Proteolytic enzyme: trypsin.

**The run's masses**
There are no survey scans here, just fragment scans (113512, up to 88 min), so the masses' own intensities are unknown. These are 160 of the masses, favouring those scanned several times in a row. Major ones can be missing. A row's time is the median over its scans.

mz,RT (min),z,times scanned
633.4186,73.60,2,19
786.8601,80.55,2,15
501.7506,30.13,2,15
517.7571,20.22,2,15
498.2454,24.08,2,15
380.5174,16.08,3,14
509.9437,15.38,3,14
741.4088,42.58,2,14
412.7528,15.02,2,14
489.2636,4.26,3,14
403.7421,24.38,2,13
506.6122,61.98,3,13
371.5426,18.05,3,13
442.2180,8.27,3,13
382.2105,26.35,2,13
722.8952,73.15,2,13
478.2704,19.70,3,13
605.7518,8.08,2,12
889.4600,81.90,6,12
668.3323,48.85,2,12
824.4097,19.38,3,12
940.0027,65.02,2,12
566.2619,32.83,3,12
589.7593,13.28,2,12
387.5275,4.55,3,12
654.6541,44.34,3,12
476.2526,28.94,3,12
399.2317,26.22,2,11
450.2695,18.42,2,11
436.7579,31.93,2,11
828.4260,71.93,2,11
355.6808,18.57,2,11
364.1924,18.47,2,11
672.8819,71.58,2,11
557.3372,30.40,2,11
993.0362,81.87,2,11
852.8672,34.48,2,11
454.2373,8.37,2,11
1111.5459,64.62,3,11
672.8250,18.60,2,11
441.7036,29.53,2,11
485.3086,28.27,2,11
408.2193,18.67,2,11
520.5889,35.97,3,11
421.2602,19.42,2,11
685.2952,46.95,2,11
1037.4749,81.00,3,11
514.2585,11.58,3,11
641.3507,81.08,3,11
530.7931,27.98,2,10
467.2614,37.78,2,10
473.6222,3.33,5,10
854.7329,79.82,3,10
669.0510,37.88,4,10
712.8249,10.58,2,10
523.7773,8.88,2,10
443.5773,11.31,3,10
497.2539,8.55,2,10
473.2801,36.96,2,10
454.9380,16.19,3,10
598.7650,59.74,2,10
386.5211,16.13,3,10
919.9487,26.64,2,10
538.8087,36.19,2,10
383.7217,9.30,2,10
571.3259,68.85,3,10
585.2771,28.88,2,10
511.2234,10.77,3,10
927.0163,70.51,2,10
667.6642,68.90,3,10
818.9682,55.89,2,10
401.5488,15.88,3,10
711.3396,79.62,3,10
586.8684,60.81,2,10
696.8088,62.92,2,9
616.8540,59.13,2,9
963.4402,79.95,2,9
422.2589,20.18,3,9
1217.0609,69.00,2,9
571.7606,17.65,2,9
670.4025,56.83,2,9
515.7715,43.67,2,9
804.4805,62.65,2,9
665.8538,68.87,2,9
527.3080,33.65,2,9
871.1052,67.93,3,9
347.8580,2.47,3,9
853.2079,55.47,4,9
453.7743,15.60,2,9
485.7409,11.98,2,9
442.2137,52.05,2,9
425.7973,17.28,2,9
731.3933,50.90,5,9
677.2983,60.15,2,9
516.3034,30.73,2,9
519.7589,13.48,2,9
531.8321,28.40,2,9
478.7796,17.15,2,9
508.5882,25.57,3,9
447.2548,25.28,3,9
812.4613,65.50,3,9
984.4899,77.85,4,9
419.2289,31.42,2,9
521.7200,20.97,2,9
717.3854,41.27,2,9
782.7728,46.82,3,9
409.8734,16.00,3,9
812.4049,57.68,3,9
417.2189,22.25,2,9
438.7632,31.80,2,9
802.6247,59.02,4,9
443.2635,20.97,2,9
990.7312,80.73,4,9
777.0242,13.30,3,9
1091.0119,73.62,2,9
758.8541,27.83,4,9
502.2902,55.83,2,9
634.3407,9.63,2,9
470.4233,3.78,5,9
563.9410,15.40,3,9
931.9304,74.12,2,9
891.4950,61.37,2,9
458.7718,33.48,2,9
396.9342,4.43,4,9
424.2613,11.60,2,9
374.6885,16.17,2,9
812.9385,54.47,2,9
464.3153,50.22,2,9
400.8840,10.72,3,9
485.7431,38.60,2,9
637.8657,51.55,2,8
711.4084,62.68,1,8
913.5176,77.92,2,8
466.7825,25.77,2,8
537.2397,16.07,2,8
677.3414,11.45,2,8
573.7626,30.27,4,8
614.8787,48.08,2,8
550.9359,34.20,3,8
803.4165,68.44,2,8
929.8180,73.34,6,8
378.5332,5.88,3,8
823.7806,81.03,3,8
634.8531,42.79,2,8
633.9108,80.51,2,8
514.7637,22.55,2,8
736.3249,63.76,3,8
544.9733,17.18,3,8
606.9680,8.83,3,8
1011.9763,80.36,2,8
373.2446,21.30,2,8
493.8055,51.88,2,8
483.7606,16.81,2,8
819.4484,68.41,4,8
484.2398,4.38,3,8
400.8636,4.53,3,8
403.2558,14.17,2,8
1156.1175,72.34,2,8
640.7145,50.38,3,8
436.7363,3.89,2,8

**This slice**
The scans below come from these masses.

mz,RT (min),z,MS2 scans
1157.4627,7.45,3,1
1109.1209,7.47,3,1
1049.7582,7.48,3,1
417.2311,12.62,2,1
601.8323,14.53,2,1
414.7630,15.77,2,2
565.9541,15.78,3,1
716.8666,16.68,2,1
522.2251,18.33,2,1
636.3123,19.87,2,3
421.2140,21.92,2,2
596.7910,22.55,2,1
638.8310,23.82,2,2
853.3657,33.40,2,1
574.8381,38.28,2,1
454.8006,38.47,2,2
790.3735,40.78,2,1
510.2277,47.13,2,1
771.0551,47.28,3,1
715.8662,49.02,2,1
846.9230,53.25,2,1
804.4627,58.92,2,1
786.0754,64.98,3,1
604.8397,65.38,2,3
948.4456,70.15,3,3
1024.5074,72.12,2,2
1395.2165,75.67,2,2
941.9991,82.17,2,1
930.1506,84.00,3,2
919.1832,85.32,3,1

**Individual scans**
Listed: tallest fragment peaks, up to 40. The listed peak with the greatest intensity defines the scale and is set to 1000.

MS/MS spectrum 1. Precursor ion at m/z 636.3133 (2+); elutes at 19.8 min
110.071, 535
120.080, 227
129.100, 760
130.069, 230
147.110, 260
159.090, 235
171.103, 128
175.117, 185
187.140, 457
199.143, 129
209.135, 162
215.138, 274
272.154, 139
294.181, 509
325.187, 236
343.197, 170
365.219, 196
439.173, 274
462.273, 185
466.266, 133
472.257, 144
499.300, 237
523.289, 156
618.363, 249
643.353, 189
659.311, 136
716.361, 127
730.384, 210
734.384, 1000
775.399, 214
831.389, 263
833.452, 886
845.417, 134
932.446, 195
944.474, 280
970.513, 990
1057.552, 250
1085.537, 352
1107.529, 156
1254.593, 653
Peptide: WDHVVRPESF (70%)
Labelled peaks:
  110.07 Imm-H
  120.08 Imm-F
  159.09 Imm-W
  439.17 b3
  734.38 y6
  775.40 b6-H2O
  833.45 y7
  970.51 y8
  1085.54 y9

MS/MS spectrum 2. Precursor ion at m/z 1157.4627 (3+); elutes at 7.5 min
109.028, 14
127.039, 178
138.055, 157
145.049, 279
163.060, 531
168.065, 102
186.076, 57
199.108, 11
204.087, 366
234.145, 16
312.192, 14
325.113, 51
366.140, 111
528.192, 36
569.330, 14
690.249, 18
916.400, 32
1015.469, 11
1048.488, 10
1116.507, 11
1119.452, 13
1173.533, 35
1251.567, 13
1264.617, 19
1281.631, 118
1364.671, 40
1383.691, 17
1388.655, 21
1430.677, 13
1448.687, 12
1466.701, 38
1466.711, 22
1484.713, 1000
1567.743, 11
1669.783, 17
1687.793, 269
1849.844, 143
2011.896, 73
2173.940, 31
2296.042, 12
Peptide: TPIGTVSYN[+2188.7398]DSK (90%)
Labelled peaks:
  138.06 HexNAc fragment oxonium
  168.07 HexNAc-2H2O oxonium
  186.08 HexNAc-H2O oxonium
  199.11 b2
  204.09 HexNAc oxonium
  234.15 y2
  312.19 b3
  366.14 HexHexNAc oxonium
  528.19 Hex2HexNAc oxonium
  569.33 b6
  1048.49 b10
  1281.63 Y0
  1484.71 Y1
  1687.79 Y2
  1849.84 Y3
  2011.90 Y4
  2173.94 Y5

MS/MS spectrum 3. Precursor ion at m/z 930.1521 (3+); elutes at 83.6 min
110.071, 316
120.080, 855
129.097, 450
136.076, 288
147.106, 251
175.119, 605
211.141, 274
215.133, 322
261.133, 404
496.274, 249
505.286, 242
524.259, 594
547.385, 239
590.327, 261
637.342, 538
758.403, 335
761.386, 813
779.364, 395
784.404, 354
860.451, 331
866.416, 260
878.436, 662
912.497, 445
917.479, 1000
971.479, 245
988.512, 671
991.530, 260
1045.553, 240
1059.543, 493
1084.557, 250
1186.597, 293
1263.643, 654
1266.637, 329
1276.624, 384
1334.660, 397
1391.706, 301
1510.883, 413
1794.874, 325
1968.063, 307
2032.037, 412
Peptide: ELGVLADGDTIVTIQGFAAGVGNSNTLR (90%)
Labelled peaks:
  120.08 Imm-F
  175.12 y1
  590.33 y5
  761.39 y7
  860.45 y8
  917.48 y9
  971.48 b10
  988.51 y10
  1059.54 y11
  1084.56 b11
  1186.60 y24-H2O 2+
  1263.64 y13
  1266.64 b13-H2O
  1391.71 y14

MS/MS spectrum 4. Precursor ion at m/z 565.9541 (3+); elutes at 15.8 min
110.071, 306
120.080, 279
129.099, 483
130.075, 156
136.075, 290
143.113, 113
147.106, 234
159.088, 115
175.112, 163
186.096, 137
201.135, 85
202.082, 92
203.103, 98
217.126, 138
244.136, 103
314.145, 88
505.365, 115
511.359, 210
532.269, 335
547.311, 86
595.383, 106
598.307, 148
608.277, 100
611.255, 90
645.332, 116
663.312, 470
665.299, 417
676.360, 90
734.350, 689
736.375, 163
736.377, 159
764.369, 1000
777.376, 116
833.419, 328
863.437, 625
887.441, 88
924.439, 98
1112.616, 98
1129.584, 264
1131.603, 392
Peptide: VGGHEGAGVVVAMGDNVK (90%)
Labelled peaks:
  110.07 Imm-H
  532.27 y5
  608.28 b7
  663.31 y6
  665.30 b8
  734.35 y7
  736.38 a9
  764.37 b9
  833.42 y8
  863.44 b10

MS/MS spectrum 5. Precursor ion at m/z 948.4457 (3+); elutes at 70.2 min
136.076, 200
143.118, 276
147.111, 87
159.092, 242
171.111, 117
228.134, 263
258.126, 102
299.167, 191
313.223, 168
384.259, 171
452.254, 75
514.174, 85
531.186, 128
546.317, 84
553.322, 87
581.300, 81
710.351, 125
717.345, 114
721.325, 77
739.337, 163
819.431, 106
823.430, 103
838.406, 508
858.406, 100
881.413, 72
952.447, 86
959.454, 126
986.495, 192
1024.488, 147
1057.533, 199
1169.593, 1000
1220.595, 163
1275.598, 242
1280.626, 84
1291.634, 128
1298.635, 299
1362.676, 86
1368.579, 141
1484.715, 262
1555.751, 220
Peptide: HQDTGSLVWNDDLAAYAYNYAQSLK (99%)
Labelled peaks:
  136.08 Imm-Y
  147.11 y1
  159.09 Imm-W
  531.19 int. WNDD
  721.33 b7-H2O
  739.34 b7
  823.43 y7
  838.41 b8
  986.50 y8
  1024.49 b9
  1057.53 y9
  1220.60 y10
  1291.63 y11
  1362.68 y12
  1368.58 b12

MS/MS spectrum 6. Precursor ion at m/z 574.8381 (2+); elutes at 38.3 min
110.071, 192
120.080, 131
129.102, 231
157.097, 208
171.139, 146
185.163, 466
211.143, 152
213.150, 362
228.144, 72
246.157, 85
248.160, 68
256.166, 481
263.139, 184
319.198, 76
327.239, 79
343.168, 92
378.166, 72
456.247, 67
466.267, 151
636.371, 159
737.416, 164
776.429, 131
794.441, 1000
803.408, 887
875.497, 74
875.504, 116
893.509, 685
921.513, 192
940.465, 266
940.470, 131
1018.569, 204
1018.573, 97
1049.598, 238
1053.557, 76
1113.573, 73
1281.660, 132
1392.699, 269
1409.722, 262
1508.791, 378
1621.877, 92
Peptide: VGVVGTGIFATK (99%)
Labelled peaks:
  120.08 Imm-F
  129.10 a2
  157.10 b2
  248.16 y2
  256.17 b3
  319.20 y3
  466.27 y4
  636.37 y6
  737.42 y7
  776.43 y8-H2O
  794.44 y8
  875.50 y9-H2O
  893.51 y9
  1049.60 y11

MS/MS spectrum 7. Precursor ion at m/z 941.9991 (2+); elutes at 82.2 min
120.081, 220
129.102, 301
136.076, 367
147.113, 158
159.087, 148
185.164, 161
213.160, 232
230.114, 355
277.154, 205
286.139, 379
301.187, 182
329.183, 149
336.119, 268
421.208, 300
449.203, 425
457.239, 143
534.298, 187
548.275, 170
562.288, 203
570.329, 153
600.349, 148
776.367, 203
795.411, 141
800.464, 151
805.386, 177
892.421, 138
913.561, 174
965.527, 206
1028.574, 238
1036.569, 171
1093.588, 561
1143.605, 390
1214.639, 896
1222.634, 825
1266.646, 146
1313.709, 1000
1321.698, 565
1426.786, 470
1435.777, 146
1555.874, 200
Peptide: no reliable match

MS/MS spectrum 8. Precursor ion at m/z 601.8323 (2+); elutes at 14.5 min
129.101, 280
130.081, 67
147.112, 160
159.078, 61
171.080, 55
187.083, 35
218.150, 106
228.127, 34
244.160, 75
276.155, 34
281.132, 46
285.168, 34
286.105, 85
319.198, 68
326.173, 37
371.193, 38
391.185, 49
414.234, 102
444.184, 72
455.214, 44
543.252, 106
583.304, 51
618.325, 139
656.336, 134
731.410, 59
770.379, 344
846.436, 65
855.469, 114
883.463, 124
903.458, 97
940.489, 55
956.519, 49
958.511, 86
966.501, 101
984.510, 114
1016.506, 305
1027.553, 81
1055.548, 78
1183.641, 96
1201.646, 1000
Peptide: RDGDVLNLTAK at M+1 (99%)
Labelled peaks:
  129.10 y1-H2O
  147.11 y1
  218.15 y2
  319.20 y3
  444.18 b4
  543.25 b5
  656.34 b6
  770.38 b7
  855.47 a8
  883.46 b8
  956.52 a9
  966.50 b9-H2O
  984.51 b9
  1027.55 a10
  1055.55 b10
  1201.65 p

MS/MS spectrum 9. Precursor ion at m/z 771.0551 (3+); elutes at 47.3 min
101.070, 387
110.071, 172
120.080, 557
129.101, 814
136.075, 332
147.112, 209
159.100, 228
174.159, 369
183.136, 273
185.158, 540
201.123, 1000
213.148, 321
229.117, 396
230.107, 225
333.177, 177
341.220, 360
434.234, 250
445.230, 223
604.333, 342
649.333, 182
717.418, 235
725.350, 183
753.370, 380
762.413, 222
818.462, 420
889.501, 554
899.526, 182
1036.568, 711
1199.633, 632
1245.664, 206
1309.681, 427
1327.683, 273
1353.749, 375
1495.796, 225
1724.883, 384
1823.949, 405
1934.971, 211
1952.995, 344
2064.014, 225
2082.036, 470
Peptide: no peptide assigned

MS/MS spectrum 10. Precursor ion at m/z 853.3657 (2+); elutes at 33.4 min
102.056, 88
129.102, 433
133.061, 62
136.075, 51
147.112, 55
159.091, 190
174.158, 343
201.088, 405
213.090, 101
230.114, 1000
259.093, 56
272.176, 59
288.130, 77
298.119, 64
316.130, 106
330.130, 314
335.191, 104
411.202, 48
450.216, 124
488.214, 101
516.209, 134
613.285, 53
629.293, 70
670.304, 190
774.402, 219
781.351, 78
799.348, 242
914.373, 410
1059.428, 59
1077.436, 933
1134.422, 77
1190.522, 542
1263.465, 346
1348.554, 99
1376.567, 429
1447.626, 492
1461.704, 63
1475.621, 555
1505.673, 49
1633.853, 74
Peptide: AEEWLYDEGYDSTK (99%)
Labelled peaks:
  102.06 Imm-E
  129.10 y1-H2O
  136.08 Imm-Y
  147.11 y1
  159.09 Imm-W
  201.09 b2
  259.09 int. EE
  298.12 int. EW-H2O
  316.13 int. EW
  330.13 b3
  335.19 y3
  450.22 y4
  488.21 a4
  516.21 b4
  613.29 y5
  629.29 b5
  670.30 y6
  799.35 y7
  914.37 y8
  1059.43 y9-H2O
  1077.44 y9
  1190.52 y10

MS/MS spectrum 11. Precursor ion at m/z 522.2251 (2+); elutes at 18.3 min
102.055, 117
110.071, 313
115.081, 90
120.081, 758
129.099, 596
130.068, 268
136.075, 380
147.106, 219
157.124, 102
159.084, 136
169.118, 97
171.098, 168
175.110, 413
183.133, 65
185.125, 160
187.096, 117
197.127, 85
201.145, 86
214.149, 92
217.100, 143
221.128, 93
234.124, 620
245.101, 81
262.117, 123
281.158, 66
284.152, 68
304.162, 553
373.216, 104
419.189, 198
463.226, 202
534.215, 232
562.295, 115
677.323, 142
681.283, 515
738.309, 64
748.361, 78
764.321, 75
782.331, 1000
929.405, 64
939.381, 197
Peptide: NFTFDDER (99%)
Labelled peaks:
  102.06 Imm-E
  120.08 Imm-F
  234.12 a2
  262.12 b2
  304.16 y2
  419.19 y3
  534.22 y4
  681.28 y5
  764.32 y6-H2O
  782.33 y6
  929.41 y7

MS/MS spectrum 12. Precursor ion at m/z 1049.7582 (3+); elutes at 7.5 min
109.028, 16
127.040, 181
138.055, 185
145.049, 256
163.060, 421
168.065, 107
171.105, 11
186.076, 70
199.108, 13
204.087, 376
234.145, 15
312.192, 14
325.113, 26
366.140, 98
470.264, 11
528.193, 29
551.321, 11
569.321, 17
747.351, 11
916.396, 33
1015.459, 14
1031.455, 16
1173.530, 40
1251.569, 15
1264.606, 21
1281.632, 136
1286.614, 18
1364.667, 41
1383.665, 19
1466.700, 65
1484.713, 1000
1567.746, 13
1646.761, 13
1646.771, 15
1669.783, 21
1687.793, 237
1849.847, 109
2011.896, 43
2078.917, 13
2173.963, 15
Peptide: TPIGTVSYN[+1864.6342]DSK at M+1 (90%)
Labelled peaks:
  138.06 HexNAc fragment oxonium
  168.07 HexNAc-2H2O oxonium
  186.08 HexNAc-H2O oxonium
  199.11 b2
  204.09 HexNAc oxonium
  234.15 y2
  312.19 b3
  366.14 HexHexNAc oxonium
  470.26 b5
  528.19 Hex2HexNAc oxonium
  551.32 b6-H2O
  1281.63 Y0
  1484.71 Y1
  1687.79 Y2
  1849.85 Y3
  2011.90 Y4
  2173.96 Y5

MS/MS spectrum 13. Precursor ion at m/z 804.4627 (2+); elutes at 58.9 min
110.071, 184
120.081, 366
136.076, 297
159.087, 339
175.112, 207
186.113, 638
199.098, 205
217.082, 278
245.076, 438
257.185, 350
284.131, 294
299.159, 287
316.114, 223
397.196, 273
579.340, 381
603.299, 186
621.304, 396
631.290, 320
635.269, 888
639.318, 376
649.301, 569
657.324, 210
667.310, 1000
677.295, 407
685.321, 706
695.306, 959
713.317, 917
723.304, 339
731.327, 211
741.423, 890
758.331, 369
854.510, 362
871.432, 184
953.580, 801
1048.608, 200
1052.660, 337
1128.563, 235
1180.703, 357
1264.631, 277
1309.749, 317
Peptide: NALEQVVIPVLQER (90%)
Labelled peaks:
  741.42 y6
  854.51 y7
  953.58 y8
  1052.66 y9
  1180.70 y10
  1309.75 y11

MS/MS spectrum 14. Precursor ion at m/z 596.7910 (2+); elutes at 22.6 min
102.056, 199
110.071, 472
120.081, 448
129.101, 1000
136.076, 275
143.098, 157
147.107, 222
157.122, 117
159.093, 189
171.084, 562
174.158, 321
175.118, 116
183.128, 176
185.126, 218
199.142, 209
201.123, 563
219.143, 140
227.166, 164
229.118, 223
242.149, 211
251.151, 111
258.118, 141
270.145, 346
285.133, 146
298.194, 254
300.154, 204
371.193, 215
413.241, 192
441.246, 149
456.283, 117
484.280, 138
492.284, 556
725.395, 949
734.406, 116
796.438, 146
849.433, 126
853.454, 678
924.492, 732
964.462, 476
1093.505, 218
Peptide: VEDDLEPTFK (99%)
Labelled peaks:
  102.06 Imm-E
  120.08 Imm-F
  129.10 y1-H2O
  201.12 a2
  229.12 b2
  492.28 y4
  734.41 y6
  849.43 y7
  964.46 y8
  1093.51 y9

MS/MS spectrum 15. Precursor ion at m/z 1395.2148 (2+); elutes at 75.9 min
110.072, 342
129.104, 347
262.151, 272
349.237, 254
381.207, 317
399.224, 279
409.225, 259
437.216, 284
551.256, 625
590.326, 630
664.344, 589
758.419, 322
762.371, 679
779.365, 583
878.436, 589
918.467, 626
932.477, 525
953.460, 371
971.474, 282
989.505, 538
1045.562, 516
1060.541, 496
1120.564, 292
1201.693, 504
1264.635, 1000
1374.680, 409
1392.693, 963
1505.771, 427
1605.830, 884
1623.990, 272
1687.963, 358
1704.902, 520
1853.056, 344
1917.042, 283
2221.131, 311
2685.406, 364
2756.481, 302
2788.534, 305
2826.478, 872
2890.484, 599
Compared with scan 3, the neutral mass is about 0.98 Da heavier. Shared peaks include scan 3's b10 and y5. Shifted by that mass: scan 3's y7 to 762.37, y9 to 918.47, y10 to 989.51, y11 to 1060.54, y13 to 1264.64.
Peptide: ELGVLADGDTIVTIQGFAAGVGN[+0.9840]SNTLR (85%)
Labelled peaks:
  399.22 b4
  590.33 y5
  762.37 y7
  918.47 y9
  953.46 b10-H2O
  971.47 b10
  989.51 y10
  1060.54 y11
  1264.64 y13
  1374.68 y14-H2O
  1392.69 y14
  1505.77 y15

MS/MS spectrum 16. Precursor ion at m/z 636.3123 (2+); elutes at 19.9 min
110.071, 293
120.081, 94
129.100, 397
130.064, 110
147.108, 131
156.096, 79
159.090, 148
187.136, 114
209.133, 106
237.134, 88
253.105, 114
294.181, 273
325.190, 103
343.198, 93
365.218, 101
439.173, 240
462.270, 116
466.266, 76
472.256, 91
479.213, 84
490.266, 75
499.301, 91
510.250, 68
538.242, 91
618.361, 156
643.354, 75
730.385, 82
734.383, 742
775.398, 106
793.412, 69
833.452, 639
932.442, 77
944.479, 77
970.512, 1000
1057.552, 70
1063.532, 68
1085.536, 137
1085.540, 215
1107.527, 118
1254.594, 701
Peptide: WDHVVRPESF (99%)
Labelled peaks:
  110.07 Imm-H
  120.08 Imm-F
  159.09 Imm-W
  237.13 int. HV
  439.17 b3
  479.21 y4
  510.25 a4
  538.24 b4
  734.38 y6
  775.40 b6-H2O
  793.41 b6
  833.45 y7
  970.51 y8
  1085.54 y9

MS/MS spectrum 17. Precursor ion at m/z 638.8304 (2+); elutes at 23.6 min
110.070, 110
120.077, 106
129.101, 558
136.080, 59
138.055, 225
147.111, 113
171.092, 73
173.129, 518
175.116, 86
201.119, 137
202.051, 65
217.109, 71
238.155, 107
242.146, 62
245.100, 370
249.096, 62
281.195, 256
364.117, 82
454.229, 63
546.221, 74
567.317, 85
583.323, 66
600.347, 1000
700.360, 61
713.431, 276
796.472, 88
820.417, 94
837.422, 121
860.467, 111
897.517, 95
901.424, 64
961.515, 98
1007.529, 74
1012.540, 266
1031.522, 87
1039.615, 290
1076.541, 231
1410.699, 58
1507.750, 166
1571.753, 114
Peptide: SIDTM[+15.9949]IPLQSR (99%)
Labelled peaks:
  173.13 a2
  364.12 int. DTM[+15.9949]
  546.22 b5-H2O
  583.32 y5-NH3
  600.35 y5
  713.43 y6
  796.47 y7-CH4SO
  860.47 y7
  897.52 y8-CH4SO
  961.52 y8
  1012.54 y9-CH4SO
  1076.54 y9

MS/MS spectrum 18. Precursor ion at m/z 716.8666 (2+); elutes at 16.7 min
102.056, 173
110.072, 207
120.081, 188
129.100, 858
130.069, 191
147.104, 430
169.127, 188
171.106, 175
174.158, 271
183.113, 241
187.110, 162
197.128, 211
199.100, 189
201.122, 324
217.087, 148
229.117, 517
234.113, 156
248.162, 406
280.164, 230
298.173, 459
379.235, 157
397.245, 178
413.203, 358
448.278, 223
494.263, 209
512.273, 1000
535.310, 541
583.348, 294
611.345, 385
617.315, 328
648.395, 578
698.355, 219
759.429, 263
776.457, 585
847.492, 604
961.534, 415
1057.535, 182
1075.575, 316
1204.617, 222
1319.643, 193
Peptide: LDENNAQLSSITK (99%)
Labelled peaks:
  102.06 Imm-E
  201.12 a2
  229.12 b2
  248.16 y2
  448.28 y4
  535.31 y5
  648.40 y6
  759.43 y7-NH3
  776.46 y7
  847.49 y8
  961.53 y9
  1075.58 y10
  1204.62 y11
  1319.64 y12

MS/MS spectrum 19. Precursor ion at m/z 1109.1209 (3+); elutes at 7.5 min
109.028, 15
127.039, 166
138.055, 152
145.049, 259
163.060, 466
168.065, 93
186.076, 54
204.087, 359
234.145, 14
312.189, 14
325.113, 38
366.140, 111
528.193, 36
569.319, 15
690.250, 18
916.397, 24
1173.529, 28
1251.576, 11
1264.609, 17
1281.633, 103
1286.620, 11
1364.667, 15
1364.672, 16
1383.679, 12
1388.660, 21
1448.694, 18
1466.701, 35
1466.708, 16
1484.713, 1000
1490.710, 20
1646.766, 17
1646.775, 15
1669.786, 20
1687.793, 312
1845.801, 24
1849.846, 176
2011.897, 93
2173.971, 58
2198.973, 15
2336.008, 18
Peptide: TPIGTVSYNDSK carrying about 2044 Da of N-glycan of unsettled composition (90%)
Labelled peaks:
  138.06 HexNAc fragment oxonium
  168.07 HexNAc-2H2O oxonium
  186.08 HexNAc-H2O oxonium
  204.09 HexNAc oxonium
  234.15 y2
  312.19 b3
  366.14 HexHexNAc oxonium
  528.19 Hex2HexNAc oxonium
  569.32 b6
  1281.63 Y0
  1484.71 Y1
  1687.79 Y2
  1849.85 Y3
  2011.90 Y4
  2173.97 Y5

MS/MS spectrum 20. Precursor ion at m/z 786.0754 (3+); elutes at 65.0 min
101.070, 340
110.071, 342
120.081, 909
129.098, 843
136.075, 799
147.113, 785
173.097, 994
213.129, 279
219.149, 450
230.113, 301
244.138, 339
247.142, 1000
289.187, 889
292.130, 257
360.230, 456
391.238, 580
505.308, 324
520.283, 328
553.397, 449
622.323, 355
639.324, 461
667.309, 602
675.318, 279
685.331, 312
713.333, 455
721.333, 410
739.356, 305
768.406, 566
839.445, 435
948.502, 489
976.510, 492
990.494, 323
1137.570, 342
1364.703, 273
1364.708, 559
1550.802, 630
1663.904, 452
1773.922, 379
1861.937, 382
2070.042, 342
Peptide: TALDYQLSVSSTLHSLYETVK at M+1 (90%)
Labelled peaks:
  101.07 Imm-Q
  110.07 Imm-H
  136.08 Imm-Y
  147.11 y1
  839.45 y7
  976.51 y8
  1364.71 y12
  1550.80 y14
  1663.90 y15
  1773.92 y16-H2O
  1861.94 b17-H2O
  2070.04 y18

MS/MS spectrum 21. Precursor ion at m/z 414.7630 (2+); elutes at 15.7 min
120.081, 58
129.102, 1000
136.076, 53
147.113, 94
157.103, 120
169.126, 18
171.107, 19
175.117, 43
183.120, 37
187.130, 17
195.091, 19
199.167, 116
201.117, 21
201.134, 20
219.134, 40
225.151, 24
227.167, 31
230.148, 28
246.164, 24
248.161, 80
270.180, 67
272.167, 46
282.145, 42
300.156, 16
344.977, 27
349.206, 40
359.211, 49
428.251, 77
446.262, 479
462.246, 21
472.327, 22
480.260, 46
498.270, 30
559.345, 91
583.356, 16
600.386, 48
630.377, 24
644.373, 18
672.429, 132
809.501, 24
Peptide: GVLIPTTK (98%)
Labelled peaks:
  129.10 a2
  147.11 y1
  230.15 y2-H2O
  248.16 y2
  270.18 b3
  282.15 int. PTT-H2O
  300.16 int. PTT
  349.21 y3
  428.25 y4-H2O
  446.26 y4
  559.35 y5
  672.43 y6

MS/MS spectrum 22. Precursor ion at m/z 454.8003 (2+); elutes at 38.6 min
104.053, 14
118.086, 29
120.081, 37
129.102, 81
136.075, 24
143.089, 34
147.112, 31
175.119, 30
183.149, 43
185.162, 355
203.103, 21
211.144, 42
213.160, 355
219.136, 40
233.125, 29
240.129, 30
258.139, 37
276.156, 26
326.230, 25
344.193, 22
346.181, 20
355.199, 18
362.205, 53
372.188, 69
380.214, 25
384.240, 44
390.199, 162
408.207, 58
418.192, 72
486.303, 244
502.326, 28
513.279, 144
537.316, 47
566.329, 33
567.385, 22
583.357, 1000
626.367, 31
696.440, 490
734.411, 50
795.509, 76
Peptide: IVLPPLTR (99%)
Labelled peaks:
  175.12 y1
  183.15 int. LP-CO
  211.14 int. LP
  213.16 b2
  486.30 y4
  566.33 y5-NH3
  583.36 y5
  696.44 y6
  795.51 y7

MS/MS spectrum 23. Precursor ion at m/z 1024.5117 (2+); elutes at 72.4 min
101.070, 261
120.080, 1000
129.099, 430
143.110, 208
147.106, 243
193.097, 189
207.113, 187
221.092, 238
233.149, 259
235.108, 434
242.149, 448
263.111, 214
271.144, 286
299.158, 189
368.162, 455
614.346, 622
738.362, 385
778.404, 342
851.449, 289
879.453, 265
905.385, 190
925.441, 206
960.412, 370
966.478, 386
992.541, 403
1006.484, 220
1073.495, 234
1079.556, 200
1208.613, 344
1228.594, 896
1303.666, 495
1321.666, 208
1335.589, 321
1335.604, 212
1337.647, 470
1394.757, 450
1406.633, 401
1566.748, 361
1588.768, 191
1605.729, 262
Peptide: GYFITQEEIDLSLEDFK at M+1 (90%)
Labelled peaks:
  101.07 Imm-Q
  120.08 Imm-F
  193.10 a2
  221.09 b2
  368.16 b3
  738.36 y6
  851.45 y7
  966.48 y8
  1079.56 y9
  1208.61 y10
  1337.65 y11
  1566.75 y13

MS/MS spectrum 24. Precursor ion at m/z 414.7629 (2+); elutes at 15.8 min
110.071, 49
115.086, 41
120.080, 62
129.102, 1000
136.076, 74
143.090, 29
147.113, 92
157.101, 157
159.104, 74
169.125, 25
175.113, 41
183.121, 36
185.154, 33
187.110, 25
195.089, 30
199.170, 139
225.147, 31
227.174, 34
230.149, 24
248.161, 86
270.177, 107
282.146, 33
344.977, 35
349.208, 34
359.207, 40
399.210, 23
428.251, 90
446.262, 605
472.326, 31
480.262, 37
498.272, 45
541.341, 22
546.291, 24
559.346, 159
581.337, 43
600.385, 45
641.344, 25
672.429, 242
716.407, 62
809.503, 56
The same precursor as scan 21 and at about the same time. The peaks in common include scan 21's y1, y2, y3, y4, y5 and y6.
Peptide: GVLIPTTK (98%)
Labelled peaks:
  129.10 a2
  147.11 y1
  227.17 int. LI
  230.15 y2-H2O
  248.16 y2
  349.21 y3
  428.25 y4-H2O
  446.26 y4
  559.35 y5
  672.43 y6

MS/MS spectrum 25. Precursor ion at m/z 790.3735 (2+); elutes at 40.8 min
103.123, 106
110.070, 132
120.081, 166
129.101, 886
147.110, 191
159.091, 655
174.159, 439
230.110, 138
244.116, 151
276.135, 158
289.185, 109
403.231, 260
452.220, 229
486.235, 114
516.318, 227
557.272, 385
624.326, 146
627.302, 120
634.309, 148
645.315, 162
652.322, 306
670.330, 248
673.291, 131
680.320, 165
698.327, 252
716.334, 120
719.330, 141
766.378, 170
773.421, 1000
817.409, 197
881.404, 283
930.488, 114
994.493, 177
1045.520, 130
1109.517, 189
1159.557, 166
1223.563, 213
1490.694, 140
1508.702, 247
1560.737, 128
Peptide: IGWNDLDNSISAM[+15.9949]K (99%)
Labelled peaks:
  159.09 Imm-W
  452.22 y4
  766.38 y7
  817.41 y8-CH4SO
  881.40 y8
  930.49 y9-CH4SO
  994.49 y9
  1045.52 y10-CH4SO
  1109.52 y10
  1159.56 y11-CH4SO
  1223.56 y11

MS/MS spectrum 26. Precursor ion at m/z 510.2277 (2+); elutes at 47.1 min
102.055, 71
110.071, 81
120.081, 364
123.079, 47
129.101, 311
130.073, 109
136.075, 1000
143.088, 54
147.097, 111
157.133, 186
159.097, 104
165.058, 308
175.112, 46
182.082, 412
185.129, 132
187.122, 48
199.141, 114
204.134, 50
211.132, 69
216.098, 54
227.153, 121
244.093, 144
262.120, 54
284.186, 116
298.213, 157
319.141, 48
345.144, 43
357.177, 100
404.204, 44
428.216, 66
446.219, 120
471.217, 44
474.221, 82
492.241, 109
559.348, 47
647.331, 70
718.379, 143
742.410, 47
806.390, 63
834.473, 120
Peptide: NEINFGYY (98%)
Labelled peaks:
  102.06 Imm-E
  120.08 Imm-F
  136.08 Imm-Y
  182.08 y1
  216.10 a2
  244.09 b2
  319.14 int. NFG
  345.14 y2
  357.18 b3
  471.22 b4

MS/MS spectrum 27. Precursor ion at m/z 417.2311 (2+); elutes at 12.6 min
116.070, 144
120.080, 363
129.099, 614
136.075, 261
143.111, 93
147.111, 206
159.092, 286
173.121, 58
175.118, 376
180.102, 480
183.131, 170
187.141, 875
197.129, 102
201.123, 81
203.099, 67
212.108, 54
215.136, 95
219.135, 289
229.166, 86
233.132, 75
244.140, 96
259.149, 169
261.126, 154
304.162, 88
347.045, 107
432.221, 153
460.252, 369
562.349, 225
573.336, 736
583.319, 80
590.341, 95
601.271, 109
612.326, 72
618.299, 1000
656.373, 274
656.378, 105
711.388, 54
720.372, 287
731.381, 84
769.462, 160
Peptide: IM[+15.9949]IGVER (99%)
Labelled peaks:
  175.12 y1
  197.13 b2-CH4SO
  233.13 a2
  261.13 b2
  304.16 y2
  460.25 y4
  573.34 y5
  656.37 y6-CH4SO
  720.37 y6

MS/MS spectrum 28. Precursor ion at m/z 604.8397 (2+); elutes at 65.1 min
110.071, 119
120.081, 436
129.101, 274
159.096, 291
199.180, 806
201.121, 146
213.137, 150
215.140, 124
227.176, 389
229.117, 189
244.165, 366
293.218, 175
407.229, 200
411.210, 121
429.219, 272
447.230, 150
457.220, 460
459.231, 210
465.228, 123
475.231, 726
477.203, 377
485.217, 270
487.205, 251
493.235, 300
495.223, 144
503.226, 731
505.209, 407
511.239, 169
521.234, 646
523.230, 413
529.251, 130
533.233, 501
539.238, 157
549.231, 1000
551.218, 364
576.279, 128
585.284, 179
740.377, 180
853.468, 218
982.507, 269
Peptide: LLEIWFYPK (99%)
Labelled peaks:
  120.08 Imm-F
  129.10 y1-H2O
  199.18 a2
  227.18 b2
  244.17 y2
  407.23 y3
  576.28 int. EIWF
  740.38 y5
  853.47 y6
  982.51 y7

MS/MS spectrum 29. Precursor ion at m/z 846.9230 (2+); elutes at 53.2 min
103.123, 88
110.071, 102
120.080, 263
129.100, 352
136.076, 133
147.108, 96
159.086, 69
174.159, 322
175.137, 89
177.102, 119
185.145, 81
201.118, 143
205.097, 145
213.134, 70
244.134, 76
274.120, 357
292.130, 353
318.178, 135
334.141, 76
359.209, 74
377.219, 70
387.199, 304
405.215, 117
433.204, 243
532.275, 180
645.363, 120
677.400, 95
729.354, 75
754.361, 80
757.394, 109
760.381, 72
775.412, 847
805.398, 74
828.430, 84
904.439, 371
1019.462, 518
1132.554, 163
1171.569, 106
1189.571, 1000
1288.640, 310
Peptide: GFSLVGIDGSDIVDGNK (99%)
Labelled peaks:
  120.08 Imm-F
  177.10 a2
  205.10 b2
  274.12 b3-H2O
  292.13 b3
  318.18 y3
  377.22 a4
  387.20 b4-H2O
  405.22 b4
  433.20 y4
  532.28 y5
  645.36 y6
  760.38 y7
  828.43 b9-H2O
  904.44 y9
  1019.46 y10
  1132.55 y11
  1171.57 y12-H2O
  1189.57 y12
  1288.64 y13

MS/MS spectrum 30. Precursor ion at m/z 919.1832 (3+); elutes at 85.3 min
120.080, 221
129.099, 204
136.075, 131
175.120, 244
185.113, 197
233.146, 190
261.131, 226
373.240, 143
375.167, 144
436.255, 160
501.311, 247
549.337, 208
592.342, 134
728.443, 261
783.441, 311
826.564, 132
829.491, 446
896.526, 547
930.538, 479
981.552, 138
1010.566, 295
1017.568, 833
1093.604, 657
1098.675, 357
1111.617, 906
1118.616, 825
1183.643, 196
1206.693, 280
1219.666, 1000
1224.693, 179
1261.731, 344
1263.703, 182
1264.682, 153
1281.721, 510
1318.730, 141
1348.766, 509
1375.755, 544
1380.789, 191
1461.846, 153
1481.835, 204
Peptide: GVPPGAILSFINTLGVTTSTTNIQVVR (90%)
Labelled peaks:
  120.08 Imm-F
  175.12 y1
  436.26 int. PPGAI
  501.31 y4
  549.34 int. PPGAIL
  592.34 b7
  728.44 y6
  829.49 y7
  930.54 y8
  1017.57 y9
  1118.62 y10
  1219.67 y11
  1318.73 y12
  1375.76 y13
  1380.79 b14

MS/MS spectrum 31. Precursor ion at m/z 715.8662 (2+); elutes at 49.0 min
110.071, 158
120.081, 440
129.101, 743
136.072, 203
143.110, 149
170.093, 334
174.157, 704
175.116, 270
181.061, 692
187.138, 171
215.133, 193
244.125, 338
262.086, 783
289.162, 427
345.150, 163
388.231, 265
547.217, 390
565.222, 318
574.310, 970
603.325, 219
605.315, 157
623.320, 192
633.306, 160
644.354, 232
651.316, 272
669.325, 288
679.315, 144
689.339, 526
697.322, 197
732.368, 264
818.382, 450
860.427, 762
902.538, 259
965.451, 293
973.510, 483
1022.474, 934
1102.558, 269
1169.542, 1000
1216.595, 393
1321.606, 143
Peptide: LTNEIQEWIER (99%)
Labelled peaks:
  175.12 y1
  603.33 y4
  732.37 y5
  860.43 y6
  973.51 y7
  1102.56 y8
  1216.60 y9

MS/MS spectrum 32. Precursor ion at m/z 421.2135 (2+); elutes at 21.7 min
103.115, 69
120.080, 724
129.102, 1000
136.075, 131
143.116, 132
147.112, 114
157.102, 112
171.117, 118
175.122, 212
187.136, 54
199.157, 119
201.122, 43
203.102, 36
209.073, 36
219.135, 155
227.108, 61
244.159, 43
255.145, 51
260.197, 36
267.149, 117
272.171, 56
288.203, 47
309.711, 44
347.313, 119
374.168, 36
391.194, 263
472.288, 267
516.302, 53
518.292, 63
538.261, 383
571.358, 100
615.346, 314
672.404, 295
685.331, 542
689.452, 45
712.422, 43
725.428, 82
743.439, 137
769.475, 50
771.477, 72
Peptide: GVFFSER (95%)
Labelled peaks:
  120.08 Imm-F
  129.10 a2
  175.12 y1
  374.17 y3-NH3
  391.19 y3
  538.26 b5
  685.33 y5

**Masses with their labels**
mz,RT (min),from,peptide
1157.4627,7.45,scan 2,TPIGTVSYN[+2188.7398]DSK
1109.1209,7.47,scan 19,TPIGTVSYNDSK plus an N-glycan near 2044 Da; its composition is open
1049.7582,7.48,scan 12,TPIGTVSYN[+1864.6342]DSK at M+1
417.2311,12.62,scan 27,IM[+15.9949]IGVER
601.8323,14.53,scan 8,RDGDVLNLTAK at M+1
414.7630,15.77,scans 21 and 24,GVLIPTTK
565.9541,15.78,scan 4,VGGHEGAGVVVAMGDNVK
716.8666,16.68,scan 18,LDENNAQLSSITK
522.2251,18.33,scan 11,NFTFDDER
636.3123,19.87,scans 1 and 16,WDHVVRPESF
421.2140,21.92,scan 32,GVFFSER
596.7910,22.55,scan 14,VEDDLEPTFK
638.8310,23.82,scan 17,SIDTM[+15.9949]IPLQSR
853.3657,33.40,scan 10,AEEWLYDEGYDSTK
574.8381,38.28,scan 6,VGVVGTGIFATK
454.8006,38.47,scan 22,IVLPPLTR
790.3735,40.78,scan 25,IGWNDLDNSISAM[+15.9949]K
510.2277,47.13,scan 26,NEINFGYY
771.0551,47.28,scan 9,unassigned
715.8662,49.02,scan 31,LTNEIQEWIER
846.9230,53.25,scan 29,GFSLVGIDGSDIVDGNK
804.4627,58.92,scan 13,NALEQVVIPVLQER
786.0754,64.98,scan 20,TALDYQLSVSSTLHSLYETVK at M+1
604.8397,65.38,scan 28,LLEIWFYPK
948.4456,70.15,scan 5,HQDTGSLVWNDDLAAYAYNYAQSLK
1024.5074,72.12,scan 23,GYFITQEEIDLSLEDFK at M+1
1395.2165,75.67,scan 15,ELGVLADGDTIVTIQGFAAGVGN[+0.9840]SNTLR
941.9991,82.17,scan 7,unassigned
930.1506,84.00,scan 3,ELGVLADGDTIVTIQGFAAGVGNSNTLR
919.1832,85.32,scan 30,GVPPGAILSFINTLGVTTSTTNIQVVR